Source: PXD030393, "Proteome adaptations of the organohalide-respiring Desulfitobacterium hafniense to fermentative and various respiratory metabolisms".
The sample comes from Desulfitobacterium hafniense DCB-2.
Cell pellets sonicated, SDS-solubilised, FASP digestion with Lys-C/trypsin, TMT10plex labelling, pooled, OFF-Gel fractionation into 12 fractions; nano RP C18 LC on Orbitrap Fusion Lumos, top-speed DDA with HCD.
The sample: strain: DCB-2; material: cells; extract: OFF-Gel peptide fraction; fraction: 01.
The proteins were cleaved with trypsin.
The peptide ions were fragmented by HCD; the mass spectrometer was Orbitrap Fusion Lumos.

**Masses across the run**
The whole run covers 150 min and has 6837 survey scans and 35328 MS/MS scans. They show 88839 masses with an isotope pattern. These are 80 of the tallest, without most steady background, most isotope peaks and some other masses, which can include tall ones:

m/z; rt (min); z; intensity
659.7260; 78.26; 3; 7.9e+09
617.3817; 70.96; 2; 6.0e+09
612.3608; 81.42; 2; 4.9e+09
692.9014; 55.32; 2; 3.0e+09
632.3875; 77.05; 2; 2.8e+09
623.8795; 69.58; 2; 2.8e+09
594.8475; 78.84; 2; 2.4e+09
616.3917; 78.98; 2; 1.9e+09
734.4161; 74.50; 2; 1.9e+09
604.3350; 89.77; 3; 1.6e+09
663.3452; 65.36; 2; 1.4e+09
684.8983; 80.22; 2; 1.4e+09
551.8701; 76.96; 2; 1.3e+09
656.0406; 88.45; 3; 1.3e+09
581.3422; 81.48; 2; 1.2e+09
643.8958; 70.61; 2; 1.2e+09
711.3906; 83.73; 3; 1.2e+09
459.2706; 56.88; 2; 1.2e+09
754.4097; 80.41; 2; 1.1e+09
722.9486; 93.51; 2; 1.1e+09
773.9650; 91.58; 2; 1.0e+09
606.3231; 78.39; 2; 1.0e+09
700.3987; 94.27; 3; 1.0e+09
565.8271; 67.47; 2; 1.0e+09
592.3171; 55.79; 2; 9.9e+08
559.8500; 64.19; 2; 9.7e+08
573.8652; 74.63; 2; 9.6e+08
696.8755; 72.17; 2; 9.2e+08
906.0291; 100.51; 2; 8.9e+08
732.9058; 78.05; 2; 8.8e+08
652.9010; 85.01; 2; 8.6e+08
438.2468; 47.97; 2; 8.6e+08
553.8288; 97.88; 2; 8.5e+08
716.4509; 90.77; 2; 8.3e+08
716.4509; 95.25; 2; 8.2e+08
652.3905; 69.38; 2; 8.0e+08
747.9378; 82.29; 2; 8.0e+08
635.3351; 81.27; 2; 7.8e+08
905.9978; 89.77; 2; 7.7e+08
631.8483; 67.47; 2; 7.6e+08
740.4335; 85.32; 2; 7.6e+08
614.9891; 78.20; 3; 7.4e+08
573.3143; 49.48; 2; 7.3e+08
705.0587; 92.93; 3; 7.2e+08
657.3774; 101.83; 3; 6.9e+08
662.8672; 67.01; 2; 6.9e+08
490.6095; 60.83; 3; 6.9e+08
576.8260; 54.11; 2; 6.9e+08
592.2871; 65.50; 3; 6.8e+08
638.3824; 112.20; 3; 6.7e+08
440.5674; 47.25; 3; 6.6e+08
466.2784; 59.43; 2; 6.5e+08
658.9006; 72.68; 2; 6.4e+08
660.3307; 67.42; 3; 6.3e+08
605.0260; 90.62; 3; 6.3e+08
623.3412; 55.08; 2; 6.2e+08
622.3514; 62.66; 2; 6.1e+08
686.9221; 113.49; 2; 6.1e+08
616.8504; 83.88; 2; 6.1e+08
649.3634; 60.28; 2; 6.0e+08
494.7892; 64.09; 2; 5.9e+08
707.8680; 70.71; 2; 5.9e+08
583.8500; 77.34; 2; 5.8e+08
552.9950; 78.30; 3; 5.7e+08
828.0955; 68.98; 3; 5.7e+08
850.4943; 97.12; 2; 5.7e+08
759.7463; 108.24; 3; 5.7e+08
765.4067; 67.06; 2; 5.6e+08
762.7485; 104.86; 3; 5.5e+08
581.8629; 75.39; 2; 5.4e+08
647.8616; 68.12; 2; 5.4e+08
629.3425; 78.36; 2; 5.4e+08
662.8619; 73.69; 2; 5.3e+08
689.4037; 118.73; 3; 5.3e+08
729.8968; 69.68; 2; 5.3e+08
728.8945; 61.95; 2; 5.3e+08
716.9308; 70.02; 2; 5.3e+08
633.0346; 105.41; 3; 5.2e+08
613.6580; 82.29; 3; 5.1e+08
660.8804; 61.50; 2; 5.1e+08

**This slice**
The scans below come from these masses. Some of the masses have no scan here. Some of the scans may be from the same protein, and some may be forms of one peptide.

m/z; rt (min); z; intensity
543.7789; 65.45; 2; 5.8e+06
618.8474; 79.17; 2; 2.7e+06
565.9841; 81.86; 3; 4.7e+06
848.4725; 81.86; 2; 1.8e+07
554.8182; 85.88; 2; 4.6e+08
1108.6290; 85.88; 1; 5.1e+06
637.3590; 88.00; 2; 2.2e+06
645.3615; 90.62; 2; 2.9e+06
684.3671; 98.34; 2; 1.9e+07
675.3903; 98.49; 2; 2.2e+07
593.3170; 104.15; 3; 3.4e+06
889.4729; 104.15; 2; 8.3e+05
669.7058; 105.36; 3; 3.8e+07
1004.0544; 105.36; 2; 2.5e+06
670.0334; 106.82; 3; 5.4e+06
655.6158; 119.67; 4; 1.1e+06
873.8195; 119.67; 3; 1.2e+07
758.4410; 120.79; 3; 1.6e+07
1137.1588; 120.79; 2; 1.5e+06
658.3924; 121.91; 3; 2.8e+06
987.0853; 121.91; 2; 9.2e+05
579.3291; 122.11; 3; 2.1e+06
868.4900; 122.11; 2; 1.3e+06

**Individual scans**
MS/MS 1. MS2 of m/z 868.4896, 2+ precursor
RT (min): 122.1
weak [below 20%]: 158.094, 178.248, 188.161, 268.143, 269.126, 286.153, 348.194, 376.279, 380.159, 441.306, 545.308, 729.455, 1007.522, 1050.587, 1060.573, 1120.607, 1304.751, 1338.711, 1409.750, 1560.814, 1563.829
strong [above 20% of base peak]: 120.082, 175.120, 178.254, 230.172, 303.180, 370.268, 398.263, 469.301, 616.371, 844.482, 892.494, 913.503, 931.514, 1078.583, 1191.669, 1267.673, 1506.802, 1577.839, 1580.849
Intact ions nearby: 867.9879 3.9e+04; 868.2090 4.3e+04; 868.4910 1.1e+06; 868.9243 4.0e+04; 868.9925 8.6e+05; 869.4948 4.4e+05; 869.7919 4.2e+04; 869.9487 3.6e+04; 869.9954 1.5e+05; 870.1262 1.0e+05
Proposed sequence: (tmt)-PAAFLDSFLIEQR, probability 0.99
Protein: Carbon monoxide dehydrogenase (Dhaf_2798, B8FXA3)
Fragment ions:
175.120 → y1
303.180 → y2
545.308 → y4
892.494 → y7
1007.522 → y8
1120.607 → y9
1267.673 → y10
1338.711 → y11
1409.750 → y12
398.263 → b2
469.301 → b3
616.371 → b4
729.455 → b5
844.482 → b6
931.514 → b7
1078.583 → b8
1191.669 → b9
1304.751 → b10
158.094 → y1-NH3
286.153 → y2-NH3
913.503 → b7-H2O
1060.573 → b8-H2O
370.268 → a2
441.306 → a3
1050.587 → a8
348.194 → internal-SFL
120.082 → imm F
230.172 → intact tag

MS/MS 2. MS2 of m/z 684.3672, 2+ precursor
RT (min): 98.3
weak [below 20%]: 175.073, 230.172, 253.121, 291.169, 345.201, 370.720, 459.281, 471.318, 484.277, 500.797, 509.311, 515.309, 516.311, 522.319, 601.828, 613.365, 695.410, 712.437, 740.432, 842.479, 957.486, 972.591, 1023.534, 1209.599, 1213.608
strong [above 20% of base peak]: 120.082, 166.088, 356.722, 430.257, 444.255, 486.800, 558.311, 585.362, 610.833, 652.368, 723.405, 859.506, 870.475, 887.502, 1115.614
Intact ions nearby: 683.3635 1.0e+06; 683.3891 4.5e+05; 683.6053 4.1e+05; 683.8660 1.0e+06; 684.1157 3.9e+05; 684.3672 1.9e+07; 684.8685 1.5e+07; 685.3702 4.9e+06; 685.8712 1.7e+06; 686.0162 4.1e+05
Proposed sequence: (tmt)-DRPAAFLDSF, probability 0.99
Protein: Carbon monoxide dehydrogenase (Dhaf_2798, B8FXA3)
Fragment ions:
166.088 → y1
253.121 → y2
1023.534 → y9
345.201 → b1
740.432 → b5
370.720 → b5(2+)
887.502 → b6
444.255 → b6(2+)
500.797 → b7(2+)
1115.614 → b8
558.311 → b8(2+)
601.828 → b9(2+)
484.277 → b2-NH3
652.368 → b4-NH3
723.405 → b5-NH3
870.475 → b6-NH3
712.437 → a5
859.506 → a6
120.082 → imm F
230.172 → intact tag

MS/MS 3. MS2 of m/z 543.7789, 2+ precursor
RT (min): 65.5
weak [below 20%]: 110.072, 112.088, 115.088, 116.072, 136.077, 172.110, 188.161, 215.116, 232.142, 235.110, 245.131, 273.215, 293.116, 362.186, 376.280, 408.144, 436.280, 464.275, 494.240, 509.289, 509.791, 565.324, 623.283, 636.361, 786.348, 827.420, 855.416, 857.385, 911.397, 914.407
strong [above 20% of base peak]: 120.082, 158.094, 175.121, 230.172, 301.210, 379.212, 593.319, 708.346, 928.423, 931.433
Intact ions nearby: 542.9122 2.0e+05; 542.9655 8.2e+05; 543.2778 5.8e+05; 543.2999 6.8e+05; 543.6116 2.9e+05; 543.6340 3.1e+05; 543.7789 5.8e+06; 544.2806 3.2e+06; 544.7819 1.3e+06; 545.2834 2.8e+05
Proposed sequence: (tmt)-AYEDFGR, probability 0.99
Protein: Carbon monoxide dehydrogenase (Dhaf_2798, B8FXA3)
Fragment ions:
175.121 → y1
232.142 → y2
379.212 → y3
494.240 → y4
623.283 → y5
786.348 → y6
301.210 → b1
464.275 → b2
593.319 → b3
708.346 → b4
855.416 → b5
158.094 → y1-NH3
215.116 → y2-NH3
362.186 → y3-NH3
273.215 → a1
436.280 → a2
565.324 → a3
827.420 → a5
293.116 → internal-YE
408.144 → internal-YED
112.088 → imm R-NH3
120.082 → imm F
136.077 → imm Y
230.172 → intact tag

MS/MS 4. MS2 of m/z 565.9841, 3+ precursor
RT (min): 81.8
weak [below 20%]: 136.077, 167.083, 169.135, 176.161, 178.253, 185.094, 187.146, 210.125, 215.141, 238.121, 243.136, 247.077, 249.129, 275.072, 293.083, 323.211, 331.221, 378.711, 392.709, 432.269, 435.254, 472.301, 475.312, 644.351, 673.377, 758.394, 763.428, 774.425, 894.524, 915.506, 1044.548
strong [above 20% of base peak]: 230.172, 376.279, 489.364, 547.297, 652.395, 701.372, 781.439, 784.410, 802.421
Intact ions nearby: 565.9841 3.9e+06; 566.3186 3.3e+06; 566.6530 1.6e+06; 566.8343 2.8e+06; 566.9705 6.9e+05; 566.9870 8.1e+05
Proposed sequence: (tmt)-TTDPGTIEM(diox)LK(tmt), probability 0.90
Protein: Carbon monoxide dehydrogenase (Dhaf_2798, B8FXA3)
Fragment ions:
376.279 → y1
489.364 → y2
652.395 → y3
781.439 → y4
894.524 → y5
331.221 → b1
432.269 → b2
547.297 → b3
644.351 → b4
701.372 → b5
802.421 → b6
915.506 → b7
1044.548 → b8
763.428 → y4-H2O
784.410 → b6-H2O
673.377 → a5
774.425 → a6
187.146 → internal-TI-CO
215.141 → internal-TI
243.136 → internal-IE
275.072 → internal-EM(diox)-H2O
293.083 → internal-EM(diox)
230.172 → intact tag

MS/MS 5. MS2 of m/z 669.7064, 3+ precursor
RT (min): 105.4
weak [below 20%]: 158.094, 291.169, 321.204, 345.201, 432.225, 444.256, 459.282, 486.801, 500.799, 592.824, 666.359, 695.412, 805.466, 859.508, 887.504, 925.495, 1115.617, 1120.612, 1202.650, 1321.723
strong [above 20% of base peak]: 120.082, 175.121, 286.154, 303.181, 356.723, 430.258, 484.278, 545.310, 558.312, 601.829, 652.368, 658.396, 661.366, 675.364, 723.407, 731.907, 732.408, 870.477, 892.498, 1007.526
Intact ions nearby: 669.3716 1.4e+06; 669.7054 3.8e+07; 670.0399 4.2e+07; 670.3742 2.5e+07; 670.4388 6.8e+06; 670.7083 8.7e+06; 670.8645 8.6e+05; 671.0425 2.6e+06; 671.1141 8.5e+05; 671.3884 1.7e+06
Against scan 1, this peptide measures about 271.13 Da heavier. Recurring here: that scan's y1, y2, y4, y7, y8 and y9. Moved by the same mass: that scan's b4 to 887.504 (b6 here), b6 to 1115.617 (b8 here), b7 to 1202.650 (b9 here).
Proposed sequence: (tmt)-DRPAAFLDSFLIEQR, probability 0.99
Protein: Carbon monoxide dehydrogenase (Dhaf_2798, B8FXA3)
Fragment ions:
175.121 → y1
303.181 → y2
432.225 → y3
545.310 → y4
658.396 → y5
805.466 → y6
892.498 → y7
1007.526 → y8
1120.612 → y9
345.201 → b1
887.504 → b6
444.256 → b6(2+)
500.799 → b7(2+)
1115.617 → b8
558.312 → b8(2+)
1202.650 → b9
601.829 → b9(2+)
675.364 → b10(2+)
731.907 → b11(2+)
158.094 → y1-NH3
286.154 → y2-NH3
484.278 → b2-NH3
291.169 → b3-NH3(2+)
652.368 → b4-NH3
723.407 → b5-NH3
870.477 → b6-NH3
592.824 → b9-H2O(2+)
666.359 → b10-H2O(2+)
859.508 → a6
120.082 → imm F
732.408 → b11(2+)+i

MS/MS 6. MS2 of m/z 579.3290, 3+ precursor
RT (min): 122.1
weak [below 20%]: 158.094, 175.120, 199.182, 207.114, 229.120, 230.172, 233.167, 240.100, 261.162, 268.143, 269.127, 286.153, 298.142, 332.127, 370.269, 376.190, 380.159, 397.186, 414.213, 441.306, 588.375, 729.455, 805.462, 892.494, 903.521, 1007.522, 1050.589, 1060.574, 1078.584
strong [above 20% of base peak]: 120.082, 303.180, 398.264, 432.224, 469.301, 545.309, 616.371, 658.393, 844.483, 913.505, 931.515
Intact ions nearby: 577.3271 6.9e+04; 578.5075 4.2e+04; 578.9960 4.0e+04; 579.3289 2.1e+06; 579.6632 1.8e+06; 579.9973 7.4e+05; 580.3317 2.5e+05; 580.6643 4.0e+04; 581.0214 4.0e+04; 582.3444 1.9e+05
The same neutral mass as scan 1, in a different charge state and at about the same time. The peaks in common include that scan's b6, b7, b8, y1, y2, y4, y7 and y8.
Proposed sequence: (tmt)-PAAFLDSFLIEQR, probability 0.99
Protein: Carbon monoxide dehydrogenase (Dhaf_2798, B8FXA3)
Fragment ions:
175.120 → y1
303.180 → y2
432.224 → y3
545.309 → y4
658.393 → y5
805.462 → y6
892.494 → y7
1007.522 → y8
398.264 → b2
469.301 → b3
616.371 → b4
729.455 → b5
844.483 → b6
931.515 → b7
1078.584 → b8
158.094 → y1-NH3
286.153 → y2-NH3
414.213 → y3-H2O
913.505 → b7-H2O
1060.574 → b8-H2O
370.269 → a2
441.306 → a3
588.375 → a4
903.521 → a7
1050.589 → a8
229.120 → internal-LD
233.167 → internal-FL-CO
261.162 → internal-FL
376.190 → internal-FLD
120.082 → imm F
230.172 → intact tag

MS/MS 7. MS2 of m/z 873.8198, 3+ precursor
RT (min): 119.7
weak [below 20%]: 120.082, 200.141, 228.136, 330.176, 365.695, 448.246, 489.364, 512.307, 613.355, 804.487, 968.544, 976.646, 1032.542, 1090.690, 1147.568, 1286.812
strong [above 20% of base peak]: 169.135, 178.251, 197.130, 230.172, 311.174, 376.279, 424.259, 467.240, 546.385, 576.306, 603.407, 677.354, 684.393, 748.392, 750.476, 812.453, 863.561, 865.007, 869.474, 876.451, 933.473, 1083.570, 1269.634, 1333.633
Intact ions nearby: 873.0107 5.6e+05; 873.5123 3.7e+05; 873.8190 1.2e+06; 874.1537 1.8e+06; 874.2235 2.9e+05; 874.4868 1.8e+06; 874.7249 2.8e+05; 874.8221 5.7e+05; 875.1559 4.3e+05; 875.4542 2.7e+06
Proposed sequence: (tmt)-M(ox)AQTAQGVDADPVNIIFGGLK(tmt), probability 0.99
Protein: Carbon monoxide dehydrogenase (Dhaf_2798, B8FXA3)
Fragment ions:
376.279 → y1
489.364 → y2
546.385 → y3
603.407 → y4
750.476 → y5
863.561 → y6
976.646 → y7
1090.690 → y8
1286.812 → y10
448.246 → b2
576.306 → b3
677.354 → b4
748.392 → b5
876.451 → b6
933.473 → b7
1032.542 → b8
1147.568 → b9
1333.633 → b11
512.307 → b3-CH4SO
613.355 → b4-CH4SO
684.393 → b5-CH4SO
812.453 → b6-CH4SO
869.474 → b7-CH4SO
968.544 → b8-CH4SO
1083.570 → b9-CH4SO
1269.634 → b11-CH4SO
169.135 → internal-PV-CO
197.130 → internal-PV
200.141 → internal-NI-CO
228.136 → internal-NI
311.174 → internal-PVN
424.259 → internal-PVNI
120.082 → imm F
230.172 → intact tag

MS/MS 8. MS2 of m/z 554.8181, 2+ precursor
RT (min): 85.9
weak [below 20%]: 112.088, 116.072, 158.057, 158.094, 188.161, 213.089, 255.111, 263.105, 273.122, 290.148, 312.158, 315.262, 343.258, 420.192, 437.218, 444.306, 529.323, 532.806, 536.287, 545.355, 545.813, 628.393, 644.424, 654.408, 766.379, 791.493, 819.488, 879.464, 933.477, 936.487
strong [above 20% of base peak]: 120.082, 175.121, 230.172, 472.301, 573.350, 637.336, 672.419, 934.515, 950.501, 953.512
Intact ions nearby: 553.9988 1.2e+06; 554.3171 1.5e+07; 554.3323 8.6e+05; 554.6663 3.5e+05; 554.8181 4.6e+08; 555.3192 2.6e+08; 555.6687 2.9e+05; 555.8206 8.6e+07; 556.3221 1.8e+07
Proposed sequence: (tmt)-LETVFDR, probability 0.99
Protein: Carbon monoxide dehydrogenase (Dhaf_2798, B8FXA3)
Fragment ions:
175.121 → y1
290.148 → y2
437.218 → y3
536.287 → y4
637.336 → y5
766.379 → y6
343.258 → b1
472.301 → b2
573.350 → b3
672.419 → b4
819.488 → b5
934.515 → b6
158.094 → y1-NH3
273.122 → y2-NH3
420.192 → y3-NH3
654.408 → b4-H2O
315.262 → a1
444.306 → a2
545.355 → a3
644.424 → a4
791.493 → a5
545.813 → p-H2O(2+)
263.105 → internal-FD
112.088 → imm R-NH3
120.082 → imm F
230.172 → intact tag

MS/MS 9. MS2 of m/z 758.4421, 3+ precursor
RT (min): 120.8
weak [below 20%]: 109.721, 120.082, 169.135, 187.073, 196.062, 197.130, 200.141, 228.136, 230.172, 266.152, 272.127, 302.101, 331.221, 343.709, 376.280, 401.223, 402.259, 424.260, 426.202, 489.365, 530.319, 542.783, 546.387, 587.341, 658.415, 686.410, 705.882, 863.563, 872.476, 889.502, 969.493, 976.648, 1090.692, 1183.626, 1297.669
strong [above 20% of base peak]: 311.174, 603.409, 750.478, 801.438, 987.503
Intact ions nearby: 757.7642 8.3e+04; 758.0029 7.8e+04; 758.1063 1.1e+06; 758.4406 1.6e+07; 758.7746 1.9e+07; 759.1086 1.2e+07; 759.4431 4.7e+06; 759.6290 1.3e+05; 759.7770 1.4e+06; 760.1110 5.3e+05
Against scan 7, the neutral mass is about 346.13 Da lighter. Shared peaks include that scan's y1, y2, y3, y4, y5, y6, y7 and y8. Shifted by that mass: scan 7's b4 to 331.221 (b1 here), b5 to 402.259 (b2 here), b6 to 530.319 (b3 here), b7 to 587.341 (b4 here), b8 to 686.410 (b5 here).
Proposed sequence: (tmt)-TAQGVDADPVNIIFGGLK(tmt), probability 0.99
Protein: Carbon monoxide dehydrogenase (Dhaf_2798, B8FXA3)
Fragment ions:
376.280 → y1
489.365 → y2
546.387 → y3
603.409 → y4
750.478 → y5
863.563 → y6
976.648 → y7
1090.692 → y8
331.221 → b1
402.259 → b2
530.319 → b3
587.341 → b4
686.410 → b5
801.438 → b6
872.476 → b7
987.503 → b8
1183.626 → b10
1297.669 → b11
969.493 → b8-H2O
658.415 → a5
169.135 → internal-PV-CO
187.073 → internal-DA
197.130 → internal-PV
200.141 → internal-NI-CO
228.136 → internal-NI
272.127 → internal-GVD
302.101 → internal-DAD
311.174 → internal-PVN
424.260 → internal-PVNI
426.202 → internal-DPVN
120.082 → imm F
230.172 → intact tag

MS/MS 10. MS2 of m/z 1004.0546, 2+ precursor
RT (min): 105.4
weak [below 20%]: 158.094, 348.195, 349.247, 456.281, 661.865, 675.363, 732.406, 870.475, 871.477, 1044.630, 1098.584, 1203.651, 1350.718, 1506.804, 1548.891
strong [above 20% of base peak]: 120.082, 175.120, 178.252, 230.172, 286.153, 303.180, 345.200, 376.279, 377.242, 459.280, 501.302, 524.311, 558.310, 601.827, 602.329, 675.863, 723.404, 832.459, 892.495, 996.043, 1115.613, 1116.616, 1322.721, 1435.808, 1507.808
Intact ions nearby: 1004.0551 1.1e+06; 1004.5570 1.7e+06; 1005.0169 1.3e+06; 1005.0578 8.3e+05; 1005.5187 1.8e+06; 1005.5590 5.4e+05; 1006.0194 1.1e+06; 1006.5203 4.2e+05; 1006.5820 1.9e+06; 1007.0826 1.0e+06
Same neutral mass as scan 5, in a different charge state and at about the same time. Recurring here: scan 5's b1, b8, b8(2+), b9(2+), b10(2+), y1, y2 and y7.
Proposed sequence: (tmt)-DRPAAFLDSFLIEQR, probability 0.99
Protein: Carbon monoxide dehydrogenase (Dhaf_2798, B8FXA3)
Fragment ions:
175.120 → y1
303.180 → y2
892.495 → y7
1506.804 → y13
345.200 → b1
501.302 → b2
1115.613 → b8
558.310 → b8(2+)
601.827 → b9(2+)
675.363 → b10(2+)
158.094 → y1-NH3
286.153 → y2-NH3
723.404 → b5-NH3
870.475 → b6-NH3
1098.584 → b8-NH3
348.195 → internal-SFL
120.082 → imm F
230.172 → intact tag
602.329 → b9(2+)+i
871.477 → b6-NH3+i
1116.616 → b8+i

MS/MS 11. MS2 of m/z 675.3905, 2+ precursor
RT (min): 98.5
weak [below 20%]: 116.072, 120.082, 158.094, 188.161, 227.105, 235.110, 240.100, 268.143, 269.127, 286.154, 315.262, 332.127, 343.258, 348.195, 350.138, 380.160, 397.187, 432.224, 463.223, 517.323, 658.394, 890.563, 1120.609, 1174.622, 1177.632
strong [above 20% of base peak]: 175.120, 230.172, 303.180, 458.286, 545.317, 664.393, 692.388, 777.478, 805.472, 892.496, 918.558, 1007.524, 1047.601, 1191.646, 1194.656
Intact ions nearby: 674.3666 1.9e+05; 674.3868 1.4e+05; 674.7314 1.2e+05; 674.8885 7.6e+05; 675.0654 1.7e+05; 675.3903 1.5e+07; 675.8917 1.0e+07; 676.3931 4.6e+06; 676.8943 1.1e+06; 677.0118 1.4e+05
Relative to scan 1, this peptide measures about 386.20 Da lighter. Recurring here: that scan's y1, y2, y7 and y8. Moved by the same mass: scan 1's b5 to 343.258 (b1 here), b6 to 458.286 (b2 here), b7 to 545.317 (b3 here), b8 to 692.388 (b4 here), b9 to 805.472 (b5 here).
Proposed sequence: (tmt)-LDSFLIEQR, probability 0.99
Protein: Carbon monoxide dehydrogenase (Dhaf_2798, B8FXA3)
Fragment ions:
175.120 → y1
303.180 → y2
432.224 → y3
658.394 → y5
892.496 → y7
1007.524 → y8
343.258 → b1
458.286 → b2
545.317 → b3
692.388 → b4
805.472 → b5
918.558 → b6
1047.601 → b7
158.094 → y1-NH3
286.154 → y2-NH3
315.262 → a1
517.323 → a3
664.393 → a4
777.478 → a5
890.563 → a6
235.110 → internal-SF
332.127 → internal-DSF-H2O
348.195 → internal-SFL
350.138 → internal-DSF
463.223 → internal-DSFL
120.082 → imm F
230.172 → intact tag

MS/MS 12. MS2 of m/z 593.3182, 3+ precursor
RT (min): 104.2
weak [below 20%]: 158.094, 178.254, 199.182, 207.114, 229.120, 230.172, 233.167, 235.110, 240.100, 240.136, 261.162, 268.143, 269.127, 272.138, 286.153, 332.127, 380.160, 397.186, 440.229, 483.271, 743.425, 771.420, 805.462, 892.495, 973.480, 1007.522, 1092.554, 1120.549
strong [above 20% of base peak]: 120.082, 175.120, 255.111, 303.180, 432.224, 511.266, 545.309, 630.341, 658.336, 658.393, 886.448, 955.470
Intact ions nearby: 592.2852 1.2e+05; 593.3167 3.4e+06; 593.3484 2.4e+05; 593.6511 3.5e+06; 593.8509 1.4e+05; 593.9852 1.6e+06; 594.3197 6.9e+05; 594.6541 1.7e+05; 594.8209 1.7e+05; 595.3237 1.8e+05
Relative to scan 10, the neutral mass is about 229.16 Da lighter. The peaks in common include scan 10's y1, y2 and y7. Moved by the same mass: that scan's b2 to 272.138, b8 to 886.448.
Proposed sequence: DRPAAFLDSFLIEQR, probability 0.99
Protein: Carbon monoxide dehydrogenase (Dhaf_2798, B8FXA3)
Fragment ions:
175.120 → y1
303.180 → y2
432.224 → y3
545.309 → y4
658.393 → y5
805.462 → y6
892.495 → y7
1007.522 → y8
272.138 → b2
440.229 → b4
511.266 → b5
658.336 → b6
771.420 → b7
886.448 → b8
973.480 → b9
1120.549 → b10
158.094 → y1-NH3
286.153 → y2-NH3
255.111 → b2-NH3
955.470 → b9-H2O
483.271 → a5
630.341 → a6
743.425 → a7
1092.554 → a10
207.114 → internal-SF-CO
229.120 → internal-LD
233.167 → internal-FL-CO
235.110 → internal-SF
240.136 → internal-PAA
261.162 → internal-FL
120.082 → imm F

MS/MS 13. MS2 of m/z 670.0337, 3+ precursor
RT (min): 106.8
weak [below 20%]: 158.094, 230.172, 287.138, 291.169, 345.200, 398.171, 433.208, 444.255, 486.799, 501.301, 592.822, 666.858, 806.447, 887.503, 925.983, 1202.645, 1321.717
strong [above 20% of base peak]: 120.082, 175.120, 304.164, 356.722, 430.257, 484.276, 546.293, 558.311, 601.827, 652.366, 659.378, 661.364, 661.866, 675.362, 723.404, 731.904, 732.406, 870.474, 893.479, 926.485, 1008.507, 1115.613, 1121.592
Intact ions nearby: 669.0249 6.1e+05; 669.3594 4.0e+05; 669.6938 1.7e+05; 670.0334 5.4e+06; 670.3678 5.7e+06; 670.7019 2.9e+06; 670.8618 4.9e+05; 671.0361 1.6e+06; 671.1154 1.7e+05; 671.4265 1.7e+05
Relative to scan 5, the neutral mass is about 0.98 Da heavier. The peaks in common include that scan's b6(2+), b8, b8(2+), b9, b9(2+), b10(2+), b11(2+) and y1. Moved by the same mass: that scan's y2 to 304.164, y3 to 433.208, y4 to 546.293, y5 to 659.378, y6 to 806.447.
Proposed sequence: (tmt)-DRPAAFLDSFLIEQ(deam)R, probability 0.99
Protein: Carbon monoxide dehydrogenase (Dhaf_2798, B8FXA3)
Fragment ions:
175.120 → y1
304.164 → y2
433.208 → y3
546.293 → y4
659.378 → y5
806.447 → y6
893.479 → y7
1008.507 → y8
1121.592 → y9
345.200 → b1
501.301 → b2
887.503 → b6
444.255 → b6(2+)
1115.613 → b8
558.311 → b8(2+)
1202.645 → b9
601.827 → b9(2+)
675.362 → b10(2+)
731.904 → b11(2+)
158.094 → y1-NH3
287.138 → y2-NH3
484.276 → b2-NH3
291.169 → b3-NH3(2+)
652.366 → b4-NH3
723.404 → b5-NH3
870.474 → b6-NH3
592.822 → b9-H2O(2+)
120.082 → imm F
230.172 → intact tag
732.406 → b11(2+)+i

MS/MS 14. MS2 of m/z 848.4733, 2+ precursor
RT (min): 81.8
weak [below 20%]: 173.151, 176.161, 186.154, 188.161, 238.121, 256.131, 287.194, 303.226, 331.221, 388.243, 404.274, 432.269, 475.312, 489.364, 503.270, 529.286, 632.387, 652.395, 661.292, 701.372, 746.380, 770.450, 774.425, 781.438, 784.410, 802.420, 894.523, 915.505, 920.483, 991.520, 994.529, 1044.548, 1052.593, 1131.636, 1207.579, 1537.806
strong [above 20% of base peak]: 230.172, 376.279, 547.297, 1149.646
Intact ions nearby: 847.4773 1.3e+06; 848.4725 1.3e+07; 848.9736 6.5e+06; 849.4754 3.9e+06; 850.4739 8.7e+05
Same neutral mass as scan 4, at another charge and at about the same time. Recurring here: scan 4's b6, b7, b8, y1, y2, y3, y4 and y5.
Proposed sequence: (tmt)-TTDPGTIEM(diox)LK(tmt), probability 0.90
Protein: Carbon monoxide dehydrogenase (Dhaf_2798, B8FXA3)
Fragment ions:
376.279 → y1
489.364 → y2
652.395 → y3
781.438 → y4
894.523 → y5
1052.593 → y7
1149.646 → y8
331.221 → b1
432.269 → b2
547.297 → b3
701.372 → b5
802.420 → b6
915.505 → b7
1044.548 → b8
1207.579 → b9
1131.636 → y8-H2O
529.286 → b3-H2O
784.410 → b6-H2O
303.226 → a1
404.274 → a2
774.425 → a6
238.121 → internal-PGT-H2O
256.131 → internal-PGT
661.292 → internal-PGTIEM(diox)
230.172 → intact tag

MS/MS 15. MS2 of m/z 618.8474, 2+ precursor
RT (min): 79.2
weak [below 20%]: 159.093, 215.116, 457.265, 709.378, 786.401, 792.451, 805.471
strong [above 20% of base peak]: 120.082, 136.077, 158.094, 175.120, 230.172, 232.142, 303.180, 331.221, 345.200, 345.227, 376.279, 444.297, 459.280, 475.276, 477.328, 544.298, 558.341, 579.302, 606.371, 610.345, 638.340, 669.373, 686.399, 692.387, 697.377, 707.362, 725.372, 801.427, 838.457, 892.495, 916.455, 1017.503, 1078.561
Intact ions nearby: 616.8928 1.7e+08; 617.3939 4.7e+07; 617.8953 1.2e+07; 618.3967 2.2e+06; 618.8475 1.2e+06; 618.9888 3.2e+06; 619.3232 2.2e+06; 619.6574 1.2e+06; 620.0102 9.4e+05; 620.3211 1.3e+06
Relative to scan 11, the neutral mass is about 113.09 Da lighter. Recurring here: that scan's y1, y2 and y7. Moved by the same mass: scan 11's b2 to 345.200 (b1 here), b4 to 579.302 (b3 here), b5 to 692.387 (b4 here), b6 to 805.471 (b5 here).
Proposed sequence: (tmt)-DSFLIEQR, probability 0.99
Protein: Carbon monoxide dehydrogenase (Dhaf_2798, B8FXA3)
Fragment ions:
175.120 → y1
303.180 → y2
892.495 → y7
345.200 → b1
579.302 → b3
692.387 → b4
805.471 → b5
158.094 → y1-NH3
120.082 → imm F
230.172 → intact tag

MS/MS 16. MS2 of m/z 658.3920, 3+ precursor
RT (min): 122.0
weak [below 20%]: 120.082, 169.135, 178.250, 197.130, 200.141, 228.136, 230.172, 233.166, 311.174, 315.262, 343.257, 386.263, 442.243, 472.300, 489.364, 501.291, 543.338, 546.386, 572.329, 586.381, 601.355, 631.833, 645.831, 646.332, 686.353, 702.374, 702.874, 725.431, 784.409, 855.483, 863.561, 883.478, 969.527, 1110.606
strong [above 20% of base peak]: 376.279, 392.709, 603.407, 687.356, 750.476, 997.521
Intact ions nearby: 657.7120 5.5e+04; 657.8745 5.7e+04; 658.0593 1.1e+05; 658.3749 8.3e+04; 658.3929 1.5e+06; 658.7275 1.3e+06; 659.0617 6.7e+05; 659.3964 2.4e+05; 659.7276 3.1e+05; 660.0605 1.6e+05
Compared with scan 9, the neutral mass is about 300.15 Da lighter. Shared peaks include scan 9's y1, y2, y3, y4, y5 and y6. Moved by the same mass: that scan's b5 to 386.263 (b2 here), b6 to 501.291 (b3 here), b7 to 572.329 (b4 here), b8 to 687.356 (b5 here), b10 to 883.478 (b7 here).
Proposed sequence: (tmt)-GVDADPVNIIFGGLK(tmt), probability 0.99
Protein: Carbon monoxide dehydrogenase (Dhaf_2798, B8FXA3)
Fragment ions:
376.279 → y1
489.364 → y2
546.386 → y3
603.407 → y4
750.476 → y5
863.561 → y6
386.263 → b2
501.291 → b3
572.329 → b4
687.356 → b5
784.409 → b6
883.478 → b7
997.521 → b8
1110.606 → b9
586.381 → y4-NH3
855.483 → a7
969.527 → a8
169.135 → internal-PV-CO
197.130 → internal-PV
200.141 → internal-NI-CO
228.136 → internal-NI
311.174 → internal-PVN
120.082 → imm F
230.172 → intact tag

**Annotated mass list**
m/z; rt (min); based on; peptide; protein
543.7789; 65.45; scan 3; (tmt)-AYEDFGR; Carbon monoxide dehydrogenase (B8FXA3)
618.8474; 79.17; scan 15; (tmt)-DSFLIEQR; Carbon monoxide dehydrogenase (B8FXA3)
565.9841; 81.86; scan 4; (tmt)-TTDPGTIEM(diox)LK(tmt); Carbon monoxide dehydrogenase (B8FXA3)
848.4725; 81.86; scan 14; (tmt)-TTDPGTIEM(diox)LK(tmt); Carbon monoxide dehydrogenase (B8FXA3)
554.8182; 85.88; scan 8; (tmt)-LETVFDR; Carbon monoxide dehydrogenase (B8FXA3)
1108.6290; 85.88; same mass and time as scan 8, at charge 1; (tmt)-LETVFDR; Carbon monoxide dehydrogenase (B8FXA3)
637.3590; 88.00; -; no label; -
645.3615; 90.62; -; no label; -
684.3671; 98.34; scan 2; (tmt)-DRPAAFLDSF; Carbon monoxide dehydrogenase (B8FXA3)
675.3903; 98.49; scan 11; (tmt)-LDSFLIEQR; Carbon monoxide dehydrogenase (B8FXA3)
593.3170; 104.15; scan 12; DRPAAFLDSFLIEQR; Carbon monoxide dehydrogenase (B8FXA3)
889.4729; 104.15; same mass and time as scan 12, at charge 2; DRPAAFLDSFLIEQR; Carbon monoxide dehydrogenase (B8FXA3)
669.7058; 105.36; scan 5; (tmt)-DRPAAFLDSFLIEQR; Carbon monoxide dehydrogenase (B8FXA3)
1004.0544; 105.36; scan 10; (tmt)-DRPAAFLDSFLIEQR; Carbon monoxide dehydrogenase (B8FXA3)
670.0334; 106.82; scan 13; (tmt)-DRPAAFLDSFLIEQ(deam)R; Carbon monoxide dehydrogenase (B8FXA3)
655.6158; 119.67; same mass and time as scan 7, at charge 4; (tmt)-M(ox)AQTAQGVDADPVNIIFGGLK(tmt); Carbon monoxide dehydrogenase (B8FXA3)
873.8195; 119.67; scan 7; (tmt)-M(ox)AQTAQGVDADPVNIIFGGLK(tmt); Carbon monoxide dehydrogenase (B8FXA3)
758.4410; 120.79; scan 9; (tmt)-TAQGVDADPVNIIFGGLK(tmt); Carbon monoxide dehydrogenase (B8FXA3)
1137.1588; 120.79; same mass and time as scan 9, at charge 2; (tmt)-TAQGVDADPVNIIFGGLK(tmt); Carbon monoxide dehydrogenase (B8FXA3)
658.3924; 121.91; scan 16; (tmt)-GVDADPVNIIFGGLK(tmt); Carbon monoxide dehydrogenase (B8FXA3)
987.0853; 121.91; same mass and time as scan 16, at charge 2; (tmt)-GVDADPVNIIFGGLK(tmt); Carbon monoxide dehydrogenase (B8FXA3)
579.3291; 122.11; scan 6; (tmt)-PAAFLDSFLIEQR; Carbon monoxide dehydrogenase (B8FXA3)
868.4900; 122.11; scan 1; (tmt)-PAAFLDSFLIEQR; Carbon monoxide dehydrogenase (B8FXA3)

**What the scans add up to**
- Scans 1, 2, 3, 4, 5, 6, 7, 8, 9, 10, 11, 12, 13, 14, 15 and 16: 11 peptides of Carbon monoxide dehydrogenase (Dhaf_2798, B8FXA3). These scans cover residues 28-38, 45-51, 170-176, 179-193 and 215-235 of its 672 residues.